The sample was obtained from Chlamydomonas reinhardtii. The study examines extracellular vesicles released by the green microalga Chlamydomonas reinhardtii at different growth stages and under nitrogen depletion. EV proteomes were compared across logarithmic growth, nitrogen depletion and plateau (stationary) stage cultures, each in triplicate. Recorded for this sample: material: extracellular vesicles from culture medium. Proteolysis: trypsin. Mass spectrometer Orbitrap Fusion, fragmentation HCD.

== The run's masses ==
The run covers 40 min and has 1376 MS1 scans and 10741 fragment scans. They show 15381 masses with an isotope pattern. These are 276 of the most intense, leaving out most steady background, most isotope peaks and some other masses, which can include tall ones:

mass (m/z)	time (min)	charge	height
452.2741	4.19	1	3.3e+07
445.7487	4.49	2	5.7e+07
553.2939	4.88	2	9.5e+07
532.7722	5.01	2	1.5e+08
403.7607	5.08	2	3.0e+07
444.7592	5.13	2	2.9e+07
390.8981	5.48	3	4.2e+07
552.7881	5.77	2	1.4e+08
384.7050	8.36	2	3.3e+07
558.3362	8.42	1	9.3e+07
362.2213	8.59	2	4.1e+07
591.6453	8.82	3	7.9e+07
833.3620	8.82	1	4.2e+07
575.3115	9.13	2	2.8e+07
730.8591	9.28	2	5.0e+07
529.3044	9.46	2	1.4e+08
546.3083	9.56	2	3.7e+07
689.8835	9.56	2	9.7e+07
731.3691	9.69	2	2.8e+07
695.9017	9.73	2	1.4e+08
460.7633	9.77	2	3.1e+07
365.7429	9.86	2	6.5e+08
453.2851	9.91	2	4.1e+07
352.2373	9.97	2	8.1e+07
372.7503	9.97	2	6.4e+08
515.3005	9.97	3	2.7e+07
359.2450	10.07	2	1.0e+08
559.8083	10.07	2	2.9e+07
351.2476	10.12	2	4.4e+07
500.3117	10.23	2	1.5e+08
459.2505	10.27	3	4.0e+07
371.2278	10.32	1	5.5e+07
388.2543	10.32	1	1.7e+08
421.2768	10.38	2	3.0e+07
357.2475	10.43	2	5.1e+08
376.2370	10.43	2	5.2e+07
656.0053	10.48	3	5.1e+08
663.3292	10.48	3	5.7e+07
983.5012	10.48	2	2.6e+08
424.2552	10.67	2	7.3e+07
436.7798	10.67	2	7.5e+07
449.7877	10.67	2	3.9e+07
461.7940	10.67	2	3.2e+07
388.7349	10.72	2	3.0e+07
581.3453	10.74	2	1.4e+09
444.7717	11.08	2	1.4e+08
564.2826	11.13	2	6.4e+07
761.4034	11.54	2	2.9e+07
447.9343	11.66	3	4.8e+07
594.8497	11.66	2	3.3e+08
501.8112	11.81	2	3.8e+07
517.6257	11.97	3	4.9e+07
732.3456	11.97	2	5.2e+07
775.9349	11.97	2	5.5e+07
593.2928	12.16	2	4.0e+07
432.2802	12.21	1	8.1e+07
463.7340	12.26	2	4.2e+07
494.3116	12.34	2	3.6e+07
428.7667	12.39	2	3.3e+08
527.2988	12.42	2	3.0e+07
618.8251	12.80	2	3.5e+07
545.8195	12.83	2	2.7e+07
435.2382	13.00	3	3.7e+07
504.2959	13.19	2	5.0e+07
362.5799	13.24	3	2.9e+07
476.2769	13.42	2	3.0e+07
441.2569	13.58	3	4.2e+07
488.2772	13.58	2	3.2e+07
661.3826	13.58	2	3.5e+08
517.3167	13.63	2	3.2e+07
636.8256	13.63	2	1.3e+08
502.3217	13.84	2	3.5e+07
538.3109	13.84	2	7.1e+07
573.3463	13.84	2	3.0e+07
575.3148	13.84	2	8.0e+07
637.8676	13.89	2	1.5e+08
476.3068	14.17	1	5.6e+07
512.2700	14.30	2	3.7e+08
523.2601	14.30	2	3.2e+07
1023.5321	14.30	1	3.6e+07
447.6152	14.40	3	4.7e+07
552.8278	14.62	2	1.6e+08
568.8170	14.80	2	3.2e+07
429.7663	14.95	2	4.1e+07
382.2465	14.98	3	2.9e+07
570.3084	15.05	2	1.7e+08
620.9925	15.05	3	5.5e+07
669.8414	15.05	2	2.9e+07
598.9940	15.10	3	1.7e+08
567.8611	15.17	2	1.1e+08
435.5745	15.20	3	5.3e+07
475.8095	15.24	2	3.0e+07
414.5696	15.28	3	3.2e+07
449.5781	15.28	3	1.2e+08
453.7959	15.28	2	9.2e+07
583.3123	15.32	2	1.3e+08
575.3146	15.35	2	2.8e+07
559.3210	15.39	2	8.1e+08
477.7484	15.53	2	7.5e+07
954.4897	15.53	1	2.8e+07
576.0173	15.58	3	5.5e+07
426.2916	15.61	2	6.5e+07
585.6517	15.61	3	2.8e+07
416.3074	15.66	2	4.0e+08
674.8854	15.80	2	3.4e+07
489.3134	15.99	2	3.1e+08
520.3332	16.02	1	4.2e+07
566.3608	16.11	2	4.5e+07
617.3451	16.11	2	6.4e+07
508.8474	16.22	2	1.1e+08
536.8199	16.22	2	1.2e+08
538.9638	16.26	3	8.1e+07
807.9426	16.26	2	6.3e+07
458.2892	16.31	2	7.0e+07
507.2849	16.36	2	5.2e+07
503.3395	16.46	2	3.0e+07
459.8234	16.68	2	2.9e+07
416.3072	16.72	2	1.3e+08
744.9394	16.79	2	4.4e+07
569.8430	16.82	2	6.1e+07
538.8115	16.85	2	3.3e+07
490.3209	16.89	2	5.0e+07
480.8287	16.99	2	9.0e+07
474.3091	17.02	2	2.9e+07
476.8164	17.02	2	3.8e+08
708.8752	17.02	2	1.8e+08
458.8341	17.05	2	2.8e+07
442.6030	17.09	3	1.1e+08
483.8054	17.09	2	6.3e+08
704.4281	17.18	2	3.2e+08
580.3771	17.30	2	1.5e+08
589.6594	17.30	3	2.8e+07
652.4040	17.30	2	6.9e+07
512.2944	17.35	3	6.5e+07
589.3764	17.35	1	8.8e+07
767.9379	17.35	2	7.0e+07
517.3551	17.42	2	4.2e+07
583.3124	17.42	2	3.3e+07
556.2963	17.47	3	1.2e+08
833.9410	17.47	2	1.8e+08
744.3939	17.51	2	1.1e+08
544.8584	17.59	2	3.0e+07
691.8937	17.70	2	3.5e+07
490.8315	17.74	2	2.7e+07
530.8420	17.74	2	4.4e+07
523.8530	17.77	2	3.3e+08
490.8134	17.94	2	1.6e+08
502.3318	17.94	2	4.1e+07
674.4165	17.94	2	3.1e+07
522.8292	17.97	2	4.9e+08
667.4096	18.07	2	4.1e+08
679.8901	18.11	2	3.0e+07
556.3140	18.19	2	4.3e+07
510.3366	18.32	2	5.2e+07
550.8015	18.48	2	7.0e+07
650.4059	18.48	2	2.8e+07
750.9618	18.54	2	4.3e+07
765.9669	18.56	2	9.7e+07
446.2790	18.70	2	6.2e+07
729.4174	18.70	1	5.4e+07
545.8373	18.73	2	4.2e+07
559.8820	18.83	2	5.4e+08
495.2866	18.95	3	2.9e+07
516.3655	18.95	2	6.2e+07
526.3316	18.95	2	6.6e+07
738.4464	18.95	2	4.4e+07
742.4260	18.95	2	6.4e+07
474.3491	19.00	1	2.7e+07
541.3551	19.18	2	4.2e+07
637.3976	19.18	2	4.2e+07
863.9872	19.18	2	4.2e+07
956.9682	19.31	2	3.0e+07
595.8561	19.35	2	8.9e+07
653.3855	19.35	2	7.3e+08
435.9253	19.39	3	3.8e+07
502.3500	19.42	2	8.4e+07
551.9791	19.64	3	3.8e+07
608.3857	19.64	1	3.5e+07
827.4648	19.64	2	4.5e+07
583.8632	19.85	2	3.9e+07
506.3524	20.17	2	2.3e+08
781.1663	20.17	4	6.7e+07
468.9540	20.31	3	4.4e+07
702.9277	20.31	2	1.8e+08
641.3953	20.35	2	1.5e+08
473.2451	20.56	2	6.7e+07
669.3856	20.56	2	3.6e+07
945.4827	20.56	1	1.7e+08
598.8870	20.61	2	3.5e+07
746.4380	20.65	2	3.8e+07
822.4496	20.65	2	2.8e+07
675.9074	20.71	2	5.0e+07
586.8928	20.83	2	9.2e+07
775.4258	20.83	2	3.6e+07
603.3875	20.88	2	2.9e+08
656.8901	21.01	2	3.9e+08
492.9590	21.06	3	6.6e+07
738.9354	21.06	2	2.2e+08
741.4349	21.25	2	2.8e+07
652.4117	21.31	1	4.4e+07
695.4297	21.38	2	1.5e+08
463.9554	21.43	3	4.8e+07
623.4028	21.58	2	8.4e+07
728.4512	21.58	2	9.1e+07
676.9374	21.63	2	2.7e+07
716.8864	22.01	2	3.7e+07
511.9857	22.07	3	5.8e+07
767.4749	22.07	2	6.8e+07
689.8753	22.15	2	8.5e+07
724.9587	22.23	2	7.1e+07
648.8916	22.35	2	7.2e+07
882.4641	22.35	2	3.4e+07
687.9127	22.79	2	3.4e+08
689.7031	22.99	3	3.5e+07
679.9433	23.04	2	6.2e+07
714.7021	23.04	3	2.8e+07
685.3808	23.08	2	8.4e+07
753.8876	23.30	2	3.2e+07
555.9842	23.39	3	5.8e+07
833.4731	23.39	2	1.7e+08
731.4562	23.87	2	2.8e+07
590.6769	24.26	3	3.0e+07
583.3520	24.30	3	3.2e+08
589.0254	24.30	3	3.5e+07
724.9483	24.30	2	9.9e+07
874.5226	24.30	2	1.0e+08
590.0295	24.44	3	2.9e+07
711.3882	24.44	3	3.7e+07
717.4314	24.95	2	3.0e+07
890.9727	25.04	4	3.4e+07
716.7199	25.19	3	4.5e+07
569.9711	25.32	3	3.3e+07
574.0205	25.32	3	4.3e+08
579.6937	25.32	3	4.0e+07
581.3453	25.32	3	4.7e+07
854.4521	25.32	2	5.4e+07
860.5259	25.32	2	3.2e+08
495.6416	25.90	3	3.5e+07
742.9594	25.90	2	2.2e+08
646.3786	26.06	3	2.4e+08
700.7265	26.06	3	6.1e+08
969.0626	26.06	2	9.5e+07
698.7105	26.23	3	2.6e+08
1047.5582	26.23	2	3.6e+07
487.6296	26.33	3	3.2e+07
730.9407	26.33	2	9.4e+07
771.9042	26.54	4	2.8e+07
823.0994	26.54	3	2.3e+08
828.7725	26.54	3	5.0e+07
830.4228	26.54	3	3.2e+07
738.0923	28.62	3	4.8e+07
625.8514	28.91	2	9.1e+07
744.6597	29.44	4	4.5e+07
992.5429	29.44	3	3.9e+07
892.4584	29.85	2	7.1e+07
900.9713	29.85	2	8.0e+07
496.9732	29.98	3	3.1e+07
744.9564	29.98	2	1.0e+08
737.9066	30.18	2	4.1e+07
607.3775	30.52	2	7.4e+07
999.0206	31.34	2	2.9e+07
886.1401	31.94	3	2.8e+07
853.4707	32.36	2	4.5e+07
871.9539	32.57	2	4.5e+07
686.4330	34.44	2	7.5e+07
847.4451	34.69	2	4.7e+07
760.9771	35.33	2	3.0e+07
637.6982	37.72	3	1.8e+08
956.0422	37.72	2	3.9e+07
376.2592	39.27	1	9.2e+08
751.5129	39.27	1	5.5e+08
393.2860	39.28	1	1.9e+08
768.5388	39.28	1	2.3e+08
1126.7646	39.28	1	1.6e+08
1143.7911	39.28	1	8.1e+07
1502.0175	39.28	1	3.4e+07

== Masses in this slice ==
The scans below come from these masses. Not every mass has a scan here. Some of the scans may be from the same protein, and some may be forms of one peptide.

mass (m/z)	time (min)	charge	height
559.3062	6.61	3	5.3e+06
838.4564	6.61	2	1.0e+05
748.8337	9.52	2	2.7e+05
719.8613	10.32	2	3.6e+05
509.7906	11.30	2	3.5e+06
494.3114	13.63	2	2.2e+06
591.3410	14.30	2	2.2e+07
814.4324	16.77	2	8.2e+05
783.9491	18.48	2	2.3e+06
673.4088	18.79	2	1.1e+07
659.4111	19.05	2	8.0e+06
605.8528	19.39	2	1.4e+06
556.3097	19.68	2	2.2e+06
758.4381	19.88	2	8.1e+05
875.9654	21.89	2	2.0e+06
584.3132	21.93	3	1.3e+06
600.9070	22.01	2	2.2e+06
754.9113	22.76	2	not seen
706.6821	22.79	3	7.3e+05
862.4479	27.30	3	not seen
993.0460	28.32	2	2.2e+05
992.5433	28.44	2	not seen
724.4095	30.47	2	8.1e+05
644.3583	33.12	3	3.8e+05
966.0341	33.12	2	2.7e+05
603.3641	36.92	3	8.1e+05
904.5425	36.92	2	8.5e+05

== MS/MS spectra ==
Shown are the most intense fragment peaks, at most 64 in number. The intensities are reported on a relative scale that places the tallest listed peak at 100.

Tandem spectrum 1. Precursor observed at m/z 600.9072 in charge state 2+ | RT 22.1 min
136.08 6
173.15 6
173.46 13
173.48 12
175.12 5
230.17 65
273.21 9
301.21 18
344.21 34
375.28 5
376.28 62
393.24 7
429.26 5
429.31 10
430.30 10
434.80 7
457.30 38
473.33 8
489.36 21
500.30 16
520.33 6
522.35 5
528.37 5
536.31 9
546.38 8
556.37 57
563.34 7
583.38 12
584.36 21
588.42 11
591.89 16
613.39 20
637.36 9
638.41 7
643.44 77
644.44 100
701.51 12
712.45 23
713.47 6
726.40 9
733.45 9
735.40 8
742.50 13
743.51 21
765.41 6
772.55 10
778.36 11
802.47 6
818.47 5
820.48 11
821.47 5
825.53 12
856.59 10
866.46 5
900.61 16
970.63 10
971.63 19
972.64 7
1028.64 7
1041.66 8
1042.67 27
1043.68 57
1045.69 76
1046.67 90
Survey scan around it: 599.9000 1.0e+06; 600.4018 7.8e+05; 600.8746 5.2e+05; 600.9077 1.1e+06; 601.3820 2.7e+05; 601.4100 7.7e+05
Matches:
#1 (tmt)-AQALVLK(tmt): 99%
Source protein: PB1 domain-containing protein (CHLRE_10g430501v5, A0A2K3D9U2)
Marked peaks:
376.28: y1
489.36: y2
588.42: y3
701.51: y4
772.55: y5
900.61: y6
301.21: b1
429.26: b2
500.30: b3
613.39: b4
712.45: b5
825.53: b6
273.21: a1
591.89: p-H2O++
230.17: tag ion

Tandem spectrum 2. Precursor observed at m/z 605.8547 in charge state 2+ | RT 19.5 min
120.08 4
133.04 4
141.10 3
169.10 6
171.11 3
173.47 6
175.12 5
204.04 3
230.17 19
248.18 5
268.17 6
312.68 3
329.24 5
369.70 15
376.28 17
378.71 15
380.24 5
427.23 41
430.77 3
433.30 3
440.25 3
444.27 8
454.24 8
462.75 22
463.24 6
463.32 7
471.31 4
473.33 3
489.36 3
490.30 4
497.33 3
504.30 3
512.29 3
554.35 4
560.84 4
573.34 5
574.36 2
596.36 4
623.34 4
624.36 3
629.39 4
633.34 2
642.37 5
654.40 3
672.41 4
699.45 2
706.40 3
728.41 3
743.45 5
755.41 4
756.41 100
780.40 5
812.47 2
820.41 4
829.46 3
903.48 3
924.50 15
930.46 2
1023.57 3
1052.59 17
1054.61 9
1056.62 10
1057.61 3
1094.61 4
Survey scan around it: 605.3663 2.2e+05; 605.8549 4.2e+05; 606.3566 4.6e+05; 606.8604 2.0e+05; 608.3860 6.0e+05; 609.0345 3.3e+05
Matches: no confident match

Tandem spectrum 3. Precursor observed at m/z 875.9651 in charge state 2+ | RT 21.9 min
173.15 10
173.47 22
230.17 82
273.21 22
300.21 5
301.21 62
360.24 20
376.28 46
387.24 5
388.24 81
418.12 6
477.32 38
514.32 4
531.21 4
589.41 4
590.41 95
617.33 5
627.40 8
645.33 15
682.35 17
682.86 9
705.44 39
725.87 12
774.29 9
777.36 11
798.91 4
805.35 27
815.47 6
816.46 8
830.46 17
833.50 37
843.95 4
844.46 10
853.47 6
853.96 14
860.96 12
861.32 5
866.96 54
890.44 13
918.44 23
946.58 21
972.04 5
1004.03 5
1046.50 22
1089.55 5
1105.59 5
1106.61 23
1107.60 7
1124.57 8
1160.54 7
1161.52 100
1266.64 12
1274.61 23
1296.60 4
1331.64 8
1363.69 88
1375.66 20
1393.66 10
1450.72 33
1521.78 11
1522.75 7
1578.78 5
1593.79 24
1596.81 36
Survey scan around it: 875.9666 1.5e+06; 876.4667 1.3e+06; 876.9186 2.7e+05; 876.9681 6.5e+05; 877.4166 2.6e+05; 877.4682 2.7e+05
Matches:
#1 (tmt)-ASPC(cam)C(cam)LQDLTK(tmt): 99%
Source protein: Pherophorin domain-containing protein (CHLRE_02g095095v5, A0A2K3E1Q2)
Marked peaks:
376.28: y1
477.32: y2
590.41: y3
705.44: y4
833.50: y5
946.58: y6
1106.61: y7
1266.64: y8
1363.69: y9
682.35: y9++
1450.72: y10
725.87: y10++
301.21: b1
388.24: b2
645.33: b4
805.35: b5
918.44: b6
1046.50: b7
1161.52: b8
1274.61: b9
1375.66: b10
816.46: y5-NH3
273.21: a1
360.24: a2
617.33: a4
777.36: a5
890.44: a6
866.96: p-H2O++
418.12: internal-PC(cam)C(cam)
531.21: internal-PC(cam)C(cam)L
774.29: internal-PC(cam)C(cam)LQD
230.17: tag ion

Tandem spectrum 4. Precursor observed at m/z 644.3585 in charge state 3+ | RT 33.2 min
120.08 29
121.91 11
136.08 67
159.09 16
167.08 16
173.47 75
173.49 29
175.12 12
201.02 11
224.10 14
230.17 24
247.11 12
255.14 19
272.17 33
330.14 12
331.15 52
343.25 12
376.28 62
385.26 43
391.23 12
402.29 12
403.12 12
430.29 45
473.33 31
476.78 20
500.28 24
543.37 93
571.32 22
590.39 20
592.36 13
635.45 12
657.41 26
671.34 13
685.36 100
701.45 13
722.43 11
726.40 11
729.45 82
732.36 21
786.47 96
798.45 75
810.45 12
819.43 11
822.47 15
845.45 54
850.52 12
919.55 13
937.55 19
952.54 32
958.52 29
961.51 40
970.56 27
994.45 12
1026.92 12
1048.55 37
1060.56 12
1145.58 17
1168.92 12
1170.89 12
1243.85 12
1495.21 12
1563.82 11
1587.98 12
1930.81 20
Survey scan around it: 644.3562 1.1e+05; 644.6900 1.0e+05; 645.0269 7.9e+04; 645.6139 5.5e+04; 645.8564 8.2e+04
Matches:
#1 (tmt)-SIIWGPSYLNADIPR: 99%
Source protein: Pherophorin domain-containing protein (CHLRE_02g095095v5, A0A2K3E1Q2)
Marked peaks:
175.12: y1
272.17: y2
385.26: y3
500.28: y4
571.32: y5
685.36: y6
798.45: y7
961.51: y8
1048.55: y9
430.29: b2
543.37: b3
729.45: b4
786.47: b5
970.56: b7
255.14: y2-NH3
952.54: b7-H2O
402.29: a2
701.45: a4
136.08: imm Y
159.09: imm W
230.17: tag ion

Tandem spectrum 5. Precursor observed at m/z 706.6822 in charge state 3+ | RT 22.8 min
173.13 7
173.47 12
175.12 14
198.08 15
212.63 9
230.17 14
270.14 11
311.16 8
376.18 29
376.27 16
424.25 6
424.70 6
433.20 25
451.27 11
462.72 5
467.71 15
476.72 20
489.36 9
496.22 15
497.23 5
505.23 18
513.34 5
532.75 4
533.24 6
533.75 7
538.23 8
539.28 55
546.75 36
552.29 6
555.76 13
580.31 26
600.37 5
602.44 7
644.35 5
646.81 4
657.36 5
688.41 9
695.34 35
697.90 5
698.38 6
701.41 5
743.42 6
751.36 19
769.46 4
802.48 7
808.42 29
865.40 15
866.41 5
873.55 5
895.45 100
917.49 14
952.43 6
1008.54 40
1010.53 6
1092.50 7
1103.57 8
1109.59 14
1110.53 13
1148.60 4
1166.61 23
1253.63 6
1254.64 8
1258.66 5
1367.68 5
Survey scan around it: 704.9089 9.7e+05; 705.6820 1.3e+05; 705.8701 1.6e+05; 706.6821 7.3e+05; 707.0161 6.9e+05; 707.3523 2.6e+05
Matches:
#1 (tmt)-H(cam)DPDNSGTLSLDEYIR: 90%
Source protein: EF-hand domain-containing protein (CHLRE_03g200050v5, A8IXR0)
Marked peaks:
175.12: y1
451.27: y3
580.31: y4
695.34: y5
808.42: y6
895.45: y7
1008.54: y8
1109.59: y9
1166.61: y10
1253.63: y11
1367.68: y12
424.25: b1
212.63: b1++
539.28: b2
270.14: b2++
751.36: b4
376.18: b4++
865.40: b5
433.20: b5++
952.43: b6
476.72: b6++
505.23: b7++
555.76: b8++
1148.60: y10-H2O
424.70: b5-NH3++
467.71: b6-H2O++
496.22: b7-H2O++
546.75: b8-H2O++
646.81: b10-H2O++
230.17: tag ion
1254.64: y11 iso1

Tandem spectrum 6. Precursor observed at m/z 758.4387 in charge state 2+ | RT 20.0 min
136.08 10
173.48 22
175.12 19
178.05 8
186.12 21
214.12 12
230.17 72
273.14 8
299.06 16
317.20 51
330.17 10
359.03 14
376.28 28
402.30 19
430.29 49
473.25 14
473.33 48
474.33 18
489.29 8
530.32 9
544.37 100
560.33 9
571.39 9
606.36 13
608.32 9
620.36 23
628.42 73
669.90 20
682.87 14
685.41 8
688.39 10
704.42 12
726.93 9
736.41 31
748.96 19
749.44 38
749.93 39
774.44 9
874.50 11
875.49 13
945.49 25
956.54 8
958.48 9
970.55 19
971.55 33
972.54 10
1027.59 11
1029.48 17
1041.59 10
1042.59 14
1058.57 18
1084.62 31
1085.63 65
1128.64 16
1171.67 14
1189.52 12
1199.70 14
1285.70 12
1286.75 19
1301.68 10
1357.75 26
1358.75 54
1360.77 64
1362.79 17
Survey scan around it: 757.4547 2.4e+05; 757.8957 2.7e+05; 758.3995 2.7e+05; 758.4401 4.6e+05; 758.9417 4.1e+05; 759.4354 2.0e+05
Matches:
#1 (tmt)-SATAQQELLLGR: 99%
Source protein: PCI domain-containing protein (CHLRE_17g708300v5, A0A2K3CPH2)
Marked peaks:
175.12: y1
571.39: y5
1027.59: y9
1128.64: y10
317.20: b1
489.29: b3
560.33: b4
688.39: b5
945.49: b7
1058.57: b8
1171.67: b9
749.44: p-H2O++
749.93: p-NH3++
230.17: tag ion

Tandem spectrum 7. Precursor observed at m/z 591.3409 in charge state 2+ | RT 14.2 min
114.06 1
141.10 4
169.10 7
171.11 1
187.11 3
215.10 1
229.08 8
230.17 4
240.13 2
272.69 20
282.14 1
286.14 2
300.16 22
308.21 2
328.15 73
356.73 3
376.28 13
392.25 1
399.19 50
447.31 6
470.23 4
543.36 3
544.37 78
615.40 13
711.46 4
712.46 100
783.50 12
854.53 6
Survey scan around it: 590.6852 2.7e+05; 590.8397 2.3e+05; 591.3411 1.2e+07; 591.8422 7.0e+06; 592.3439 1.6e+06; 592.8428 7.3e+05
Matches:
#1 (ac)-ADVAAPAPAK(tmt): 99%
Source protein: Histone H1 (ch1, Q39576)
Marked peaks:
376.28: y1
447.31: y2
544.37: y3
615.40: y4
712.46: y5
356.73: y5++
783.50: y6
392.25: y6++
854.53: y7
114.06: b1
229.08: b2
328.15: b3
399.19: b4
470.23: b5
300.16: a3
141.10: internal-AP-CO
169.10: internal-AP
171.11: internal-VA
187.11: internal-DV-CO
215.10: internal-DV
240.13: internal-AAP
286.14: internal-DVA
230.17: tag ion

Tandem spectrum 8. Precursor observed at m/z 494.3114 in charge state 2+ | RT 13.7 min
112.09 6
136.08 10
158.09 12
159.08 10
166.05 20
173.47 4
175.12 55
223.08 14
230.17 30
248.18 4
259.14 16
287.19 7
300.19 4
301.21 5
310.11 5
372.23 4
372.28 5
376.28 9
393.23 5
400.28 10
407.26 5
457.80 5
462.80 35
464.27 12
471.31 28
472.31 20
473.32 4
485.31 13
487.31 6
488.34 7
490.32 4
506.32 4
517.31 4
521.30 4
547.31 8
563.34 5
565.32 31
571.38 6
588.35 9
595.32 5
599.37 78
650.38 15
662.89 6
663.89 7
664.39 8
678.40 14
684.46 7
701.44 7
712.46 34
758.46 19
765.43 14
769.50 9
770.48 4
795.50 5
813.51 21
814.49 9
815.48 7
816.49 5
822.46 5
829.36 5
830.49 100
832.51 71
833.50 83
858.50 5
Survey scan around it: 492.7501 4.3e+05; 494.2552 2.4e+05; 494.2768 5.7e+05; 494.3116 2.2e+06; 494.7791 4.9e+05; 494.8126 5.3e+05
Matches:
#1 (tmt)-GLAQITR: 90%
Source protein: CCT-theta (CHLRE_03g168450v5, A8IF08)
Marked peaks:
175.12: y1
517.31: y4
588.35: y5
701.44: y6
287.19: b1
400.28: b2
471.31: b3
599.37: b4
712.46: b5
813.51: b6
158.09: y1-NH3
259.14: y2-NH3
372.23: y3-NH3
795.50: b6-H2O
372.28: a2
684.46: a5
485.31: p-H2O++
112.09: imm R-NH3
230.17: tag ion

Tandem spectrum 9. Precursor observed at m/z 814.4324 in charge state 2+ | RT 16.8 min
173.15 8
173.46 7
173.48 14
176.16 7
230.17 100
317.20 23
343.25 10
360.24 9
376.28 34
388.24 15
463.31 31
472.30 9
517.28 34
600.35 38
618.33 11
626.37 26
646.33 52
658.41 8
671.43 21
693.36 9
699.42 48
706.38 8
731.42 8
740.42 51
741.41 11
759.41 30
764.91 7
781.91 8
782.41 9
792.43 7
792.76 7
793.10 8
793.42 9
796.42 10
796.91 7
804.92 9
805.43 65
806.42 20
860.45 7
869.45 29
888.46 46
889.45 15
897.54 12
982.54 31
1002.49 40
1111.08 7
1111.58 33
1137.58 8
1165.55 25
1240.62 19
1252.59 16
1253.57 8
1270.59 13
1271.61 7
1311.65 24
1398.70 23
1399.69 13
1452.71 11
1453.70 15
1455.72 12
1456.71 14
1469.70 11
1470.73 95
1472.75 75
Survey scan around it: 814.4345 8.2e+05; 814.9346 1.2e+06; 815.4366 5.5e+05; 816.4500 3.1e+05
Matches:
#1 (tmt)-SAEELENYSK(tmt): 99%
Source protein: CCT-theta (CHLRE_03g168450v5, A8IF08)
Marked peaks:
376.28: y1
463.31: y2
626.37: y3
740.42: y4
869.45: y5
982.54: y6
1111.58: y7
1240.62: y8
1311.65: y9
317.20: b1
388.24: b2
517.28: b3
646.33: b4
759.41: b5
888.46: b6
1002.49: b7
1165.55: b8
1252.59: b9
360.24: a2
618.33: a4
805.43: p-H2O++
230.17: tag ion

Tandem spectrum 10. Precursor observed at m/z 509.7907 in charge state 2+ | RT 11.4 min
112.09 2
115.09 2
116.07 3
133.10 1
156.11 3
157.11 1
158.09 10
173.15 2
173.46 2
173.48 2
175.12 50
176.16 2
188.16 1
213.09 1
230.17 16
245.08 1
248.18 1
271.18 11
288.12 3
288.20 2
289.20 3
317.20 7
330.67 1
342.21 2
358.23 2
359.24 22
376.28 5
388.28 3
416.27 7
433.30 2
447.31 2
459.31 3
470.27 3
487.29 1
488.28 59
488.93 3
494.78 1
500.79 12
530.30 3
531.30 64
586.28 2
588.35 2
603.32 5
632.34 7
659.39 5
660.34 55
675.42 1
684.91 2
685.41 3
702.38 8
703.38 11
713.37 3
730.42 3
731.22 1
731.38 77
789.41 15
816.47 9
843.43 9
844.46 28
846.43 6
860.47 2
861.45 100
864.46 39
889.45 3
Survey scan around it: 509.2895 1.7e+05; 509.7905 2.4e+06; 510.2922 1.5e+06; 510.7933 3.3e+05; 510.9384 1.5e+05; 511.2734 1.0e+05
Matches:
#1 (tmt)-SVDEALR: 98%
Source protein: thioredoxin-dependent peroxiredoxin (CHLRE_17g743897v5, A0A2K3CRX7)
Marked peaks:
175.12: y1
288.20: y2
359.24: y3
488.28: y4
603.32: y5
702.38: y6
317.20: b1
416.27: b2
531.30: b3
660.34: b4
731.38: b5
844.46: b6
157.11: y1-H2O
158.09: y1-NH3
271.18: y2-NH3
342.21: y3-NH3
470.27: y4-H2O
586.28: y5-NH3
713.37: b5-H2O
289.20: a1
388.28: a2
632.34: a4
703.38: a5
816.47: a6
500.79: p-H2O++
245.08: internal-DE
112.09: imm R-NH3
230.17: tag ion

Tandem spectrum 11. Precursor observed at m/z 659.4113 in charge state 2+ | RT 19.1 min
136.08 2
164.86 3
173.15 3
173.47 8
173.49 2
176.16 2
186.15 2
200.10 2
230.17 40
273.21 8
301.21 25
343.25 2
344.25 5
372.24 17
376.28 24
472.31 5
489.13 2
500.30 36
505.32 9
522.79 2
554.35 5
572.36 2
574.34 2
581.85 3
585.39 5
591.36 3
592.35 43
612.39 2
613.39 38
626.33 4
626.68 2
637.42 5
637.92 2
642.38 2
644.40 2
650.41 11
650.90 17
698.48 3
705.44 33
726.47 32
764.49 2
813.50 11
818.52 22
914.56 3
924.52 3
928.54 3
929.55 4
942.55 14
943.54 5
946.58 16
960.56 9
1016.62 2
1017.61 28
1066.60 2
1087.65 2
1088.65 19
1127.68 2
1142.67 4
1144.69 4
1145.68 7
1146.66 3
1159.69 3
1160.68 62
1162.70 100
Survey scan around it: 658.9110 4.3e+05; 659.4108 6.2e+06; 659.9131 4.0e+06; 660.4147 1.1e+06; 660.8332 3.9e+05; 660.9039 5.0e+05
Matches:
#1 (tmt)-AAQLISEK(tmt): 99%
Source protein: Uncharacterized protein (CHLRE_07g335750v5, A8JCJ2)
Marked peaks:
376.28: y1
505.32: y2
592.35: y3
705.44: y4
818.52: y5
946.58: y6
1017.61: y7
301.21: b1
372.24: b2
500.30: b3
613.39: b4
726.47: b5
813.50: b6
942.55: b7
574.34: y3-H2O
929.55: y6-NH3
273.21: a1
344.25: a2
472.31: a3
585.39: a4
698.48: a5
650.41: p-H2O++
650.90: p-NH3++
200.10: internal-AQ
230.17: tag ion

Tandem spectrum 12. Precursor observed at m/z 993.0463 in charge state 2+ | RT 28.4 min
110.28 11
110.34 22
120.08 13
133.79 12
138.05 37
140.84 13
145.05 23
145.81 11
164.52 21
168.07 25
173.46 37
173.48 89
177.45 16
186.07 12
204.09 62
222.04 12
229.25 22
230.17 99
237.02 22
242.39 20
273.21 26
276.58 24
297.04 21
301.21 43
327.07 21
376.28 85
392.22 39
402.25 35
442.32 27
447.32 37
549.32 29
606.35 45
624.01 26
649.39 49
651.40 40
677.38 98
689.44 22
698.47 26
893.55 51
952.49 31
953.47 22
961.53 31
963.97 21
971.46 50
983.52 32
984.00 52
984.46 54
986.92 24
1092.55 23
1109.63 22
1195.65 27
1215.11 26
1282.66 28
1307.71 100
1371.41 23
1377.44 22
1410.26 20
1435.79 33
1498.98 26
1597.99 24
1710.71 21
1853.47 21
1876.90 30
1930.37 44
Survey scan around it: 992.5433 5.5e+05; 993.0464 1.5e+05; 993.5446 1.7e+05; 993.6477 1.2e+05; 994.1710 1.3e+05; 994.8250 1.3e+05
Matches:
#1 (tmt)-ATFGAPTTDELGFAK(tmt) with an M+1 precursor: 99%
Source protein: CCT-theta (CHLRE_03g168450v5, A8IF08)
Marked peaks:
376.28: y1
447.32: y2
651.40: y4
893.55: y6
1109.63: y8
1307.71: y10
1435.79: y12
301.21: b1
402.25: b2
549.32: b3
606.35: b4
677.38: b5
273.21: a1
649.39: a5
983.52: p-H2O++
120.08: imm F
230.17: tag ion

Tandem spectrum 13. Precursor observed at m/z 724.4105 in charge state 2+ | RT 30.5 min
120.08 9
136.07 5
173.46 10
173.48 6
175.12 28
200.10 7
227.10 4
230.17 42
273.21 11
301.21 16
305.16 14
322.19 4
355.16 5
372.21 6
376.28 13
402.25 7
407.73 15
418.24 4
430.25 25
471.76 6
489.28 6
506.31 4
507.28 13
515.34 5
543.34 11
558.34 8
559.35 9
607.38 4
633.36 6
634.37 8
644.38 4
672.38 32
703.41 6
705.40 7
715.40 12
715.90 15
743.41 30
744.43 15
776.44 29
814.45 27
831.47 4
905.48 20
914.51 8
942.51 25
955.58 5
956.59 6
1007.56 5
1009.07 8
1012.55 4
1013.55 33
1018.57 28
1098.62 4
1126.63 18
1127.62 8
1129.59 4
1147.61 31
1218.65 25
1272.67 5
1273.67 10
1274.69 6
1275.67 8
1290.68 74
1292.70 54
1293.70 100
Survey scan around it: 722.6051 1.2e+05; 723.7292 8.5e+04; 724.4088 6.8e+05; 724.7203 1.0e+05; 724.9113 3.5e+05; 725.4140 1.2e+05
Matches:
#1 (tmt)-AELEAAQALFR: 99%
Source protein: PB1 domain-containing protein (CHLRE_10g430501v5, A0A2K3D9U2)
Marked peaks:
175.12: y1
322.19: y2
506.31: y4
634.37: y5
705.40: y6
776.44: y7
905.48: y8
1018.57: y9
1147.61: y10
301.21: b1
430.25: b2
543.34: b3
672.38: b4
743.41: b5
814.45: b6
942.51: b7
1013.55: b8
1126.63: b9
305.16: y2-NH3
418.24: y3-NH3
489.28: y4-NH3
273.21: a1
402.25: a2
515.34: a3
644.38: a4
914.51: a7
715.40: p-H2O++
715.90: p-NH3++
200.10: internal-AQ
120.08: imm F
230.17: tag ion

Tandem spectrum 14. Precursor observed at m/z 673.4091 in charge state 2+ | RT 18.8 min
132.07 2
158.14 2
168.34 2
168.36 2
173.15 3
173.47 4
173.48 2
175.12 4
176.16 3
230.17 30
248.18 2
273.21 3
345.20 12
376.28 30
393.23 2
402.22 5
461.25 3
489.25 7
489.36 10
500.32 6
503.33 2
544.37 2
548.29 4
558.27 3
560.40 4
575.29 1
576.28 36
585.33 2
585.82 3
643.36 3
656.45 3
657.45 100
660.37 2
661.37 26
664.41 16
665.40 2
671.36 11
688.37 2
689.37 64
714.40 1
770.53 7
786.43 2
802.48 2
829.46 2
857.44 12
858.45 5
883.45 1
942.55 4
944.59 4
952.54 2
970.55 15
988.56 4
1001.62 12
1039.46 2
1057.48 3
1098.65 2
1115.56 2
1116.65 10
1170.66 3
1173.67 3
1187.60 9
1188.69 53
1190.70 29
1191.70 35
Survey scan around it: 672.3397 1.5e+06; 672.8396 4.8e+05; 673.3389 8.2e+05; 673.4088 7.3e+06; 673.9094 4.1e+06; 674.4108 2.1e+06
Matches:
#1 (tmt)-DGSSIPAIK(tmt): 99%
Source protein: Histone H1 (ch1, Q39576)
Marked peaks:
376.28: y1
489.36: y2
560.40: y3
657.45: y4
770.53: y5
944.59: y7
1001.62: y8
345.20: b1
402.22: b2
489.25: b3
576.28: b4
689.37: b5
786.43: b6
970.55: b8
558.27: b4-H2O
671.36: b5-H2O
952.54: b8-H2O
461.25: a3
548.29: a4
661.37: a5
942.55: a8
664.41: p-H2O++
230.17: tag ion

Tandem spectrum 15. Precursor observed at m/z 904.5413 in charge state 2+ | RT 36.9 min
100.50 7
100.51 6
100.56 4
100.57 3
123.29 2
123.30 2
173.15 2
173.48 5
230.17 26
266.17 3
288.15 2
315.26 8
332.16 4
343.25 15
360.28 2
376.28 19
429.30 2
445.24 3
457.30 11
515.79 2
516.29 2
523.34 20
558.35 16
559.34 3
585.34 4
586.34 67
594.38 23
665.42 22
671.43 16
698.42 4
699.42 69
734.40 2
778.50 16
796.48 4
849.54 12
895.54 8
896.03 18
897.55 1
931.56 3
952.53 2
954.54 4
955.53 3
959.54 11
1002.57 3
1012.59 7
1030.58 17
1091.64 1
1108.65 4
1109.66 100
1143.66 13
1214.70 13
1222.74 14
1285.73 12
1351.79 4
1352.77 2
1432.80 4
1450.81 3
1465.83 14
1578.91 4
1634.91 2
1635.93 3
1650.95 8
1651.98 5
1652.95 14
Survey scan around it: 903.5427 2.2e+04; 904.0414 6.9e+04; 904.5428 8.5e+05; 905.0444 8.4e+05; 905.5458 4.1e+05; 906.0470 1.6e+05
Matches:
#1 (tmt)-LNELPYALAAFK(tmt): 99%
Source protein: Uncharacterized protein (CHLRE_07g335750v5, A8JCJ2)
Marked peaks:
376.28: y1
523.34: y2
594.38: y3
665.42: y4
778.50: y5
849.54: y6
1012.59: y7
1109.66: y8
1222.74: y9
1351.79: y10
1465.83: y11
343.25: b1
457.30: b2
586.34: b3
699.42: b4
796.48: b5
959.54: b6
1030.58: b7
1143.66: b8
1214.70: b9
1285.73: b10
1432.80: b11
315.26: a1
429.30: a2
558.35: a3
671.43: a4
895.54: p-H2O++
896.03: p-NH3++
332.16: internal-PYA
445.24: internal-LPYA
230.17: tag ion

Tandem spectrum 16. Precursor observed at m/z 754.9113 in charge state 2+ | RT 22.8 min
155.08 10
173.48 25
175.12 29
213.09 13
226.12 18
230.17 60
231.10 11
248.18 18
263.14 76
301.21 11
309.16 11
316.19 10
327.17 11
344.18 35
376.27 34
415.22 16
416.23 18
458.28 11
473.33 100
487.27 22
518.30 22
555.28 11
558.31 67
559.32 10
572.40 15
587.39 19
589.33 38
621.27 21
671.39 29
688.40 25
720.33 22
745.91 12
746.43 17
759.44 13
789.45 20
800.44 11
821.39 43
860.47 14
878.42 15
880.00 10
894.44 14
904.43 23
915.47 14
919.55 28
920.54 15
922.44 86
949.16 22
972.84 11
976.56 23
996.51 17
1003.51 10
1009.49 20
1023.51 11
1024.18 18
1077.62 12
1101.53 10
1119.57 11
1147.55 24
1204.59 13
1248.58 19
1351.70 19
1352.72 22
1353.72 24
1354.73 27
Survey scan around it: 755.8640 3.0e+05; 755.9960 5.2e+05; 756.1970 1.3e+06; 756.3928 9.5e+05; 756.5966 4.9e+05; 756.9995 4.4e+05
Matches:
#1 (tmt)-YLEDGDTVVLR: 90%
Source protein: Fumarylacetoacetase (CHLRE_17g732802v5, A0A2K3CR34)
Marked peaks:
175.12: y1
587.39: y5
759.44: y7
1003.51: y9
922.44: b6
904.43: b6-H2O
894.44: a6
745.91: p-H2O++
230.17: tag ion

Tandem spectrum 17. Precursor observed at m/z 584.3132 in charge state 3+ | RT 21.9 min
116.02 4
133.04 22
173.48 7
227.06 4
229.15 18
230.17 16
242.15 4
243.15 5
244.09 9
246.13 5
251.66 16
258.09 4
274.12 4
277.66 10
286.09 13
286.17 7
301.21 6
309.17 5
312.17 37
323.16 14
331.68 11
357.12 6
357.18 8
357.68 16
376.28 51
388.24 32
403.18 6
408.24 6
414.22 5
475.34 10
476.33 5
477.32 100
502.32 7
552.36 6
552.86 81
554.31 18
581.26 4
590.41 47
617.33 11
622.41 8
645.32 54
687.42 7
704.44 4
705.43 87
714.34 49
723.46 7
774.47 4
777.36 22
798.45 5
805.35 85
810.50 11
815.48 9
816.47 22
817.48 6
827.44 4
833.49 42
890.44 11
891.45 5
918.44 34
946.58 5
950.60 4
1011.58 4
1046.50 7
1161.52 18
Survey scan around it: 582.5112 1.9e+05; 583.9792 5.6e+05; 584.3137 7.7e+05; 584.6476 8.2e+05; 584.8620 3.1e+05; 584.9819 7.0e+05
Same neutral mass as scan 3, at another charge and at about the same time. Recurring here: that scan's b7, b8, y1, y2, y3, y4, y5 and y6.
Matches:
#1 (tmt)-ASPC(cam)C(cam)LQDLTK(tmt): 99%
Source protein: Pherophorin domain-containing protein (CHLRE_02g095095v5, A0A2K3E1Q2)
Marked peaks:
376.28: y1
477.32: y2
590.41: y3
705.43: y4
833.49: y5
946.58: y6
301.21: b1
388.24: b2
645.32: b4
805.35: b5
918.44: b6
1046.50: b7
1161.52: b8
687.42: y4-H2O
815.48: y5-H2O
816.47: y5-NH3
408.24: y5-H2O++
617.33: a4
777.36: a5
890.44: a6
242.15: internal-LQ
244.09: internal-QD
246.13: internal-C(cam)L-CO
258.09: internal-PC(cam)
274.12: internal-C(cam)L
357.18: internal-LQD
133.04: imm C(cam)
230.17: tag ion

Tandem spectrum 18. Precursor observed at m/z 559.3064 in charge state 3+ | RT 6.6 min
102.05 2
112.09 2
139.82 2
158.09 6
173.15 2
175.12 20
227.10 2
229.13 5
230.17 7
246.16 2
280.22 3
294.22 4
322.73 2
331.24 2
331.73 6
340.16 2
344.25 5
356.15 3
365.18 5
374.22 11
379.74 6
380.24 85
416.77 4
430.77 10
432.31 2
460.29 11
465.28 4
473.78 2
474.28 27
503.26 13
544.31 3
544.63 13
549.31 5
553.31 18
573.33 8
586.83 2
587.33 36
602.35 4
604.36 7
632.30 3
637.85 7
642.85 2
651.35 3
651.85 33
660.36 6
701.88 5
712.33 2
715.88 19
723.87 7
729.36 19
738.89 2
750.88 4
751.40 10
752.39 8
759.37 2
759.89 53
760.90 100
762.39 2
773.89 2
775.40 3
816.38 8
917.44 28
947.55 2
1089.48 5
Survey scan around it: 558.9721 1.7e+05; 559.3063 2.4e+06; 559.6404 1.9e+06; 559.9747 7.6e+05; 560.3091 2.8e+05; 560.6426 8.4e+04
Matches:
#1 (tmt)-K(tmt)GDTSPEEQAR: 99%
Source protein: Uncharacterized protein (CHLRE_07g335750v5, A8JCJ2)
Marked peaks:
175.12: y1
246.16: y2
374.22: y3
503.26: y4
632.30: y5
729.36: y6
365.18: y6++
816.38: y7
917.44: y8
1089.48: y10
294.22: b1++
322.73: b2++
380.24: b3++
430.77: b4++
947.55: b5
474.28: b5++
587.33: b7++
651.85: b8++
715.88: b9++
751.40: b10++
158.09: y1-NH3
229.13: y2-NH3
712.33: y6-NH3
465.28: b5-H2O++
642.85: b8-H2O++
553.31: p-H2O+++
227.10: internal-PE
356.15: internal-PEE
102.05: imm E
112.09: imm R-NH3
230.17: tag ion

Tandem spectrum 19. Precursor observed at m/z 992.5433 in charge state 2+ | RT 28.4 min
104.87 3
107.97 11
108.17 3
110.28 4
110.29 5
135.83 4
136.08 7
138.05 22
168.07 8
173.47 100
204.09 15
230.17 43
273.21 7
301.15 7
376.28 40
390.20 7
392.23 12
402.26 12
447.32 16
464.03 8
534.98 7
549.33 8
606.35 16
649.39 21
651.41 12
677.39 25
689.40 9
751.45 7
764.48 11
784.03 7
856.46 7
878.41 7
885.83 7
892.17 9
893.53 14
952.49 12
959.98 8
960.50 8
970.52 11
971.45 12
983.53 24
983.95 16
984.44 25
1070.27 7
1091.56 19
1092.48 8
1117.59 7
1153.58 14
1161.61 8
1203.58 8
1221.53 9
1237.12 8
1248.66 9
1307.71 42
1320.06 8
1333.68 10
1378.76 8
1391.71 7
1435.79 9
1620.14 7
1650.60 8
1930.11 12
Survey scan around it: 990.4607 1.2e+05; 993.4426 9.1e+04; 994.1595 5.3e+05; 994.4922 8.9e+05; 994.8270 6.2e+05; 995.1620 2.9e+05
Matches:
#1 (tmt)-ATFGAPTTDELGFAK(tmt): 99%
Source protein: CCT-theta (CHLRE_03g168450v5, A8IF08)
Marked peaks:
376.28: y1
447.32: y2
651.41: y4
764.48: y5
893.53: y6
1307.71: y10
1378.76: y11
1435.79: y12
402.26: b2
549.33: b3
606.35: b4
677.39: b5
1091.56: b9
1333.68: b11
273.21: a1
649.39: a5
983.53: p-H2O++
230.17: tag ion

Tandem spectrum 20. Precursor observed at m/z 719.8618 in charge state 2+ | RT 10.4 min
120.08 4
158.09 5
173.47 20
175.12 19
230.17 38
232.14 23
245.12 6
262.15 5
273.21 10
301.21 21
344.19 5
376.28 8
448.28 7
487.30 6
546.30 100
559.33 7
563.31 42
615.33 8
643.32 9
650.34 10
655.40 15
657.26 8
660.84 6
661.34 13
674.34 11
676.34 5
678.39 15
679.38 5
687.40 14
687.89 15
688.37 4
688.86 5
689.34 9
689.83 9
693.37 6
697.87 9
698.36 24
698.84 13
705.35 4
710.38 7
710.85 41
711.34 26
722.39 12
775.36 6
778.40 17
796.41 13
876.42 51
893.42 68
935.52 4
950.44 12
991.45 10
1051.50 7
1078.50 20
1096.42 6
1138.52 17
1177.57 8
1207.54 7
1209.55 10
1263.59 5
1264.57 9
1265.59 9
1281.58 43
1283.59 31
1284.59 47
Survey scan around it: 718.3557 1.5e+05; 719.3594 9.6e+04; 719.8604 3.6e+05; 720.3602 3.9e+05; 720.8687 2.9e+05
Matches:
#1 (tmt)-AFDSAGN(deam)GQVSR: 99%
Source protein: EF-hand domain-containing protein (CHLRE_10g466650v5, A8I1S7)
Marked peaks:
175.12: y1
262.15: y2
546.30: y5
876.42: y9
991.45: y10
1138.52: y11
301.21: b1
448.28: b2
563.31: b3
650.34: b4
778.40: b6
893.42: b7
950.44: b8
1078.50: b9
1177.57: b10
158.09: y1-NH3
245.12: y2-NH3
344.19: y3-NH3
273.21: a1
710.85: p-H2O++
711.34: p-NH3++
120.08: imm F
230.17: tag ion

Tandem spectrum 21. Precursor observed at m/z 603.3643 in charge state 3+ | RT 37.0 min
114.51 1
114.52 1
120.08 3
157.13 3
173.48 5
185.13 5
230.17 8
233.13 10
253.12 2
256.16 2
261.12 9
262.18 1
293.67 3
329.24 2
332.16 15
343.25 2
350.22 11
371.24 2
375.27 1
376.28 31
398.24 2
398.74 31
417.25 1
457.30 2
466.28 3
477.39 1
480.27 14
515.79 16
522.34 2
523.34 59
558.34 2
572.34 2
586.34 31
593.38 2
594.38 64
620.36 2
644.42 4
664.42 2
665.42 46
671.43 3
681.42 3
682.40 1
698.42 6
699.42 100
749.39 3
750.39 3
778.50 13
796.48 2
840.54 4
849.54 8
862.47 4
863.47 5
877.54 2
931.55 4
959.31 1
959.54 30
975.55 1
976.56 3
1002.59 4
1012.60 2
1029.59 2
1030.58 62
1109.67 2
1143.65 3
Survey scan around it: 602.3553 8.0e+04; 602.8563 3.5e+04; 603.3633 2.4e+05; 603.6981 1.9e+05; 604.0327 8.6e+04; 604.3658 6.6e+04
Same neutral mass as scan 15, at another charge and at about the same time. Shared peaks include scan 15's b7, y1, y2, y3, y4, y5, y6 and y7.
Matches:
#1 (tmt)-LNELPYALAAFK(tmt): 99%
Source protein: Uncharacterized protein (CHLRE_07g335750v5, A8JCJ2)
Marked peaks:
376.28: y1
523.34: y2
262.18: y2++
594.38: y3
665.42: y4
778.50: y5
849.54: y6
1012.60: y7
343.25: b1
457.30: b2
586.34: b3
699.42: b4
796.48: b5
959.54: b6
1030.58: b7
681.42: b4-H2O
682.40: b4-NH3
558.34: a3
671.43: a4
931.55: a6
157.13: internal-AL-CO
185.13: internal-AL
233.13: internal-PY-CO
256.16: internal-ALA
261.12: internal-PY
332.16: internal-PYA
120.08: imm F
230.17: tag ion

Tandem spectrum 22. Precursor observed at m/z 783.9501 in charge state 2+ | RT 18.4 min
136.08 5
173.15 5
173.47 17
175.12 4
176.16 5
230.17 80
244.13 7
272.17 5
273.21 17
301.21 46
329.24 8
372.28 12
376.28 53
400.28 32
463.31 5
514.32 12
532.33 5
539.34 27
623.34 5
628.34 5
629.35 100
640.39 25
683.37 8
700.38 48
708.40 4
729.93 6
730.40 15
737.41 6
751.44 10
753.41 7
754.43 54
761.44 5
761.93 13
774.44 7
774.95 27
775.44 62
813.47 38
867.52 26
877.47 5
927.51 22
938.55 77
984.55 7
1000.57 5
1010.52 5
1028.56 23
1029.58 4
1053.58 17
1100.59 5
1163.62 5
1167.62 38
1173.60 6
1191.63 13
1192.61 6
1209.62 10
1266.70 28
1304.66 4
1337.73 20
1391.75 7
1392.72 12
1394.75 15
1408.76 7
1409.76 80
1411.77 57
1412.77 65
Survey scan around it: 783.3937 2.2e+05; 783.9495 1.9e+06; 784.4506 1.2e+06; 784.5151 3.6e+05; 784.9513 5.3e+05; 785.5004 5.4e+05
Matches:
#1 (tmt)-AVNDAINTYK(tmt): 99%
Source protein: CCT-theta (CHLRE_03g168450v5, A8IF08)
Marked peaks:
376.28: y1
539.34: y2
640.39: y3
754.43: y4
867.52: y5
938.55: y6
1053.58: y7
1167.62: y8
1266.70: y9
301.21: b1
400.28: b2
514.32: b3
629.35: b4
700.38: b5
813.47: b6
927.51: b7
1028.56: b8
737.41: y4-NH3
1173.60: b9-H2O
273.21: a1
372.28: a2
1000.57: a8
774.95: p-H2O++
775.44: p-NH3++
136.08: imm Y
230.17: tag ion

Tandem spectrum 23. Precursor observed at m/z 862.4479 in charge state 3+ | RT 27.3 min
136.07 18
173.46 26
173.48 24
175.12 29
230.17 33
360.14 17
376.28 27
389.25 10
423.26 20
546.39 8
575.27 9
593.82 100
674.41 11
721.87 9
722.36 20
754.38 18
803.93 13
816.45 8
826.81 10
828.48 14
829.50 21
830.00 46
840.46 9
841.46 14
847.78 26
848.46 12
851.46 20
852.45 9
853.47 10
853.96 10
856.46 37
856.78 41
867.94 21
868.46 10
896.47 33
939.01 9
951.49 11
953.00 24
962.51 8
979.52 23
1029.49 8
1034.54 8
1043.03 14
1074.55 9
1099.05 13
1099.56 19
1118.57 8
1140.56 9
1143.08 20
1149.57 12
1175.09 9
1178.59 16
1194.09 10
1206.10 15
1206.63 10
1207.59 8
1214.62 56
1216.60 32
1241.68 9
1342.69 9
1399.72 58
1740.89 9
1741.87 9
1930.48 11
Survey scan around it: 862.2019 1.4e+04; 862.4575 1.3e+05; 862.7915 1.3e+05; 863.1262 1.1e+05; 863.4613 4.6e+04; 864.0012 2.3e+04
Matches:
#1 (tmt)-ASLTSRPEDGTYVQGLYETLR: 90%
Source protein: SH3 domain-containing protein (CHLRE_08g384864v5, A0A2K3DIC3)
Marked peaks:
175.12: y1
389.25: y3
851.46: y7
979.52: y8
1342.69: y11
1399.72: y12
1043.03: y18++
1099.56: y19++
1143.08: y20++
423.26: b6++
593.82: b9++
754.38: b12++
803.93: b13++
867.94: b14++
896.47: b15++
953.00: b16++
1034.54: b17++
1099.05: b18++
1149.57: b19++
1206.10: b20++
962.51: y8-NH3
828.48: b6-NH3
1140.56: b19-H2O++
856.46: p-H2O+++
856.78: p-NH3+++
136.07: imm Y
230.17: tag ion

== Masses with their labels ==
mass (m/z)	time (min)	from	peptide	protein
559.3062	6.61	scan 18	(tmt)-K(tmt)GDTSPEEQAR	Uncharacterized protein (A8JCJ2)
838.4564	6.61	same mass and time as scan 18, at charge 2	(tmt)-K(tmt)GDTSPEEQAR	Uncharacterized protein (A8JCJ2)
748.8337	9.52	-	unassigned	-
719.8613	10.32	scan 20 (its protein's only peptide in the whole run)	(tmt)-AFDSAGN(deam)GQVSR	EF-hand domain-containing protein (A8I1S7) (rests on one peptide)
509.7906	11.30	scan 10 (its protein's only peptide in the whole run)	(tmt)-SVDEALR	thioredoxin-dependent peroxiredoxin (A0A2K3CRX7) (rests on one peptide)
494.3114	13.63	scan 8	(tmt)-GLAQITR	CCT-theta (A8IF08)
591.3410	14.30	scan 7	(ac)-ADVAAPAPAK(tmt)	ch1
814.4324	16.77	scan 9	(tmt)-SAEELENYSK(tmt)	CCT-theta (A8IF08)
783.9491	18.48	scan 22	(tmt)-AVNDAINTYK(tmt)	CCT-theta (A8IF08)
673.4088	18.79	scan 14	(tmt)-DGSSIPAIK(tmt)	ch1
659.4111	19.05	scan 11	(tmt)-AAQLISEK(tmt)	Uncharacterized protein (A8JCJ2)
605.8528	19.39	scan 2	unassigned	-
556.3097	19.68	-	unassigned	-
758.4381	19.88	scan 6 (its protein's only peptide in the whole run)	(tmt)-SATAQQELLLGR	PCI domain-containing protein (A0A2K3CPH2) (rests on one peptide)
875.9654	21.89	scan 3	(tmt)-ASPC(cam)C(cam)LQDLTK(tmt)	Pherophorin domain-containing protein (A0A2K3E1Q2)
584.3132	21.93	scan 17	(tmt)-ASPC(cam)C(cam)LQDLTK(tmt)	Pherophorin domain-containing protein (A0A2K3E1Q2)
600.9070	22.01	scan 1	(tmt)-AQALVLK(tmt)	PB1 domain-containing protein (A0A2K3D9U2)
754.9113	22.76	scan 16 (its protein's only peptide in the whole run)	(tmt)-YLEDGDTVVLR	Fumarylacetoacetase (A0A2K3CR34) (rests on one peptide)
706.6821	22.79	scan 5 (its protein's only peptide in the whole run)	(tmt)-H(cam)DPDNSGTLSLDEYIR	EF-hand domain-containing protein (A8IXR0) (rests on one peptide)
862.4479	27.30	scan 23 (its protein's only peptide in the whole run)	(tmt)-ASLTSRPEDGTYVQGLYETLR	SH3 domain-containing protein (A0A2K3DIC3) (rests on one peptide)
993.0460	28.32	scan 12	(tmt)-ATFGAPTTDELGFAK(tmt) with an M+1 precursor	CCT-theta (A8IF08)
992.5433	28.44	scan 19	(tmt)-ATFGAPTTDELGFAK(tmt)	CCT-theta (A8IF08)
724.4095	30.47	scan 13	(tmt)-AELEAAQALFR	PB1 domain-containing protein (A0A2K3D9U2)
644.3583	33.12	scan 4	(tmt)-SIIWGPSYLNADIPR	Pherophorin domain-containing protein (A0A2K3E1Q2)
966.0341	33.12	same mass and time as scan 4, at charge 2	(tmt)-SIIWGPSYLNADIPR	Pherophorin domain-containing protein (A0A2K3E1Q2)
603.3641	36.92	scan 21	(tmt)-LNELPYALAAFK(tmt)	Uncharacterized protein (A8JCJ2)
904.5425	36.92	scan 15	(tmt)-LNELPYALAAFK(tmt)	Uncharacterized protein (A8JCJ2)

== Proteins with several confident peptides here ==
- Scans 1 and 13: 2 peptides of PB1 domain-containing protein (CHLRE_10g430501v5, A0A2K3D9U2). These scans cover residues 581-587 and 610-620 of its 690 residues.
- Scans 3, 4 and 17: 2 peptides of Pherophorin domain-containing protein (CHLRE_02g095095v5, A0A2K3E1Q2). These scans cover residues 121-135 and 873-883 of its 980 residues.
- Scans 7 and 14: 2 peptides of Histone H1 (ch1, Q39576). These scans cover residues 2-11 and 45-53 of its 232 residues.
- Scans 8, 9, 12, 19 and 22: 4 peptides of CCT-theta (CHLRE_03g168450v5, A8IF08). These scans cover residues 36-42, 262-271, 335-349 and 392-401 of its 544 residues.
- Scans 11, 15, 18 and 21: 3 peptides of Uncharacterized protein (CHLRE_07g335750v5, A8JCJ2). These scans cover residues 117-127, 369-376 and 520-531 of its 782 residues.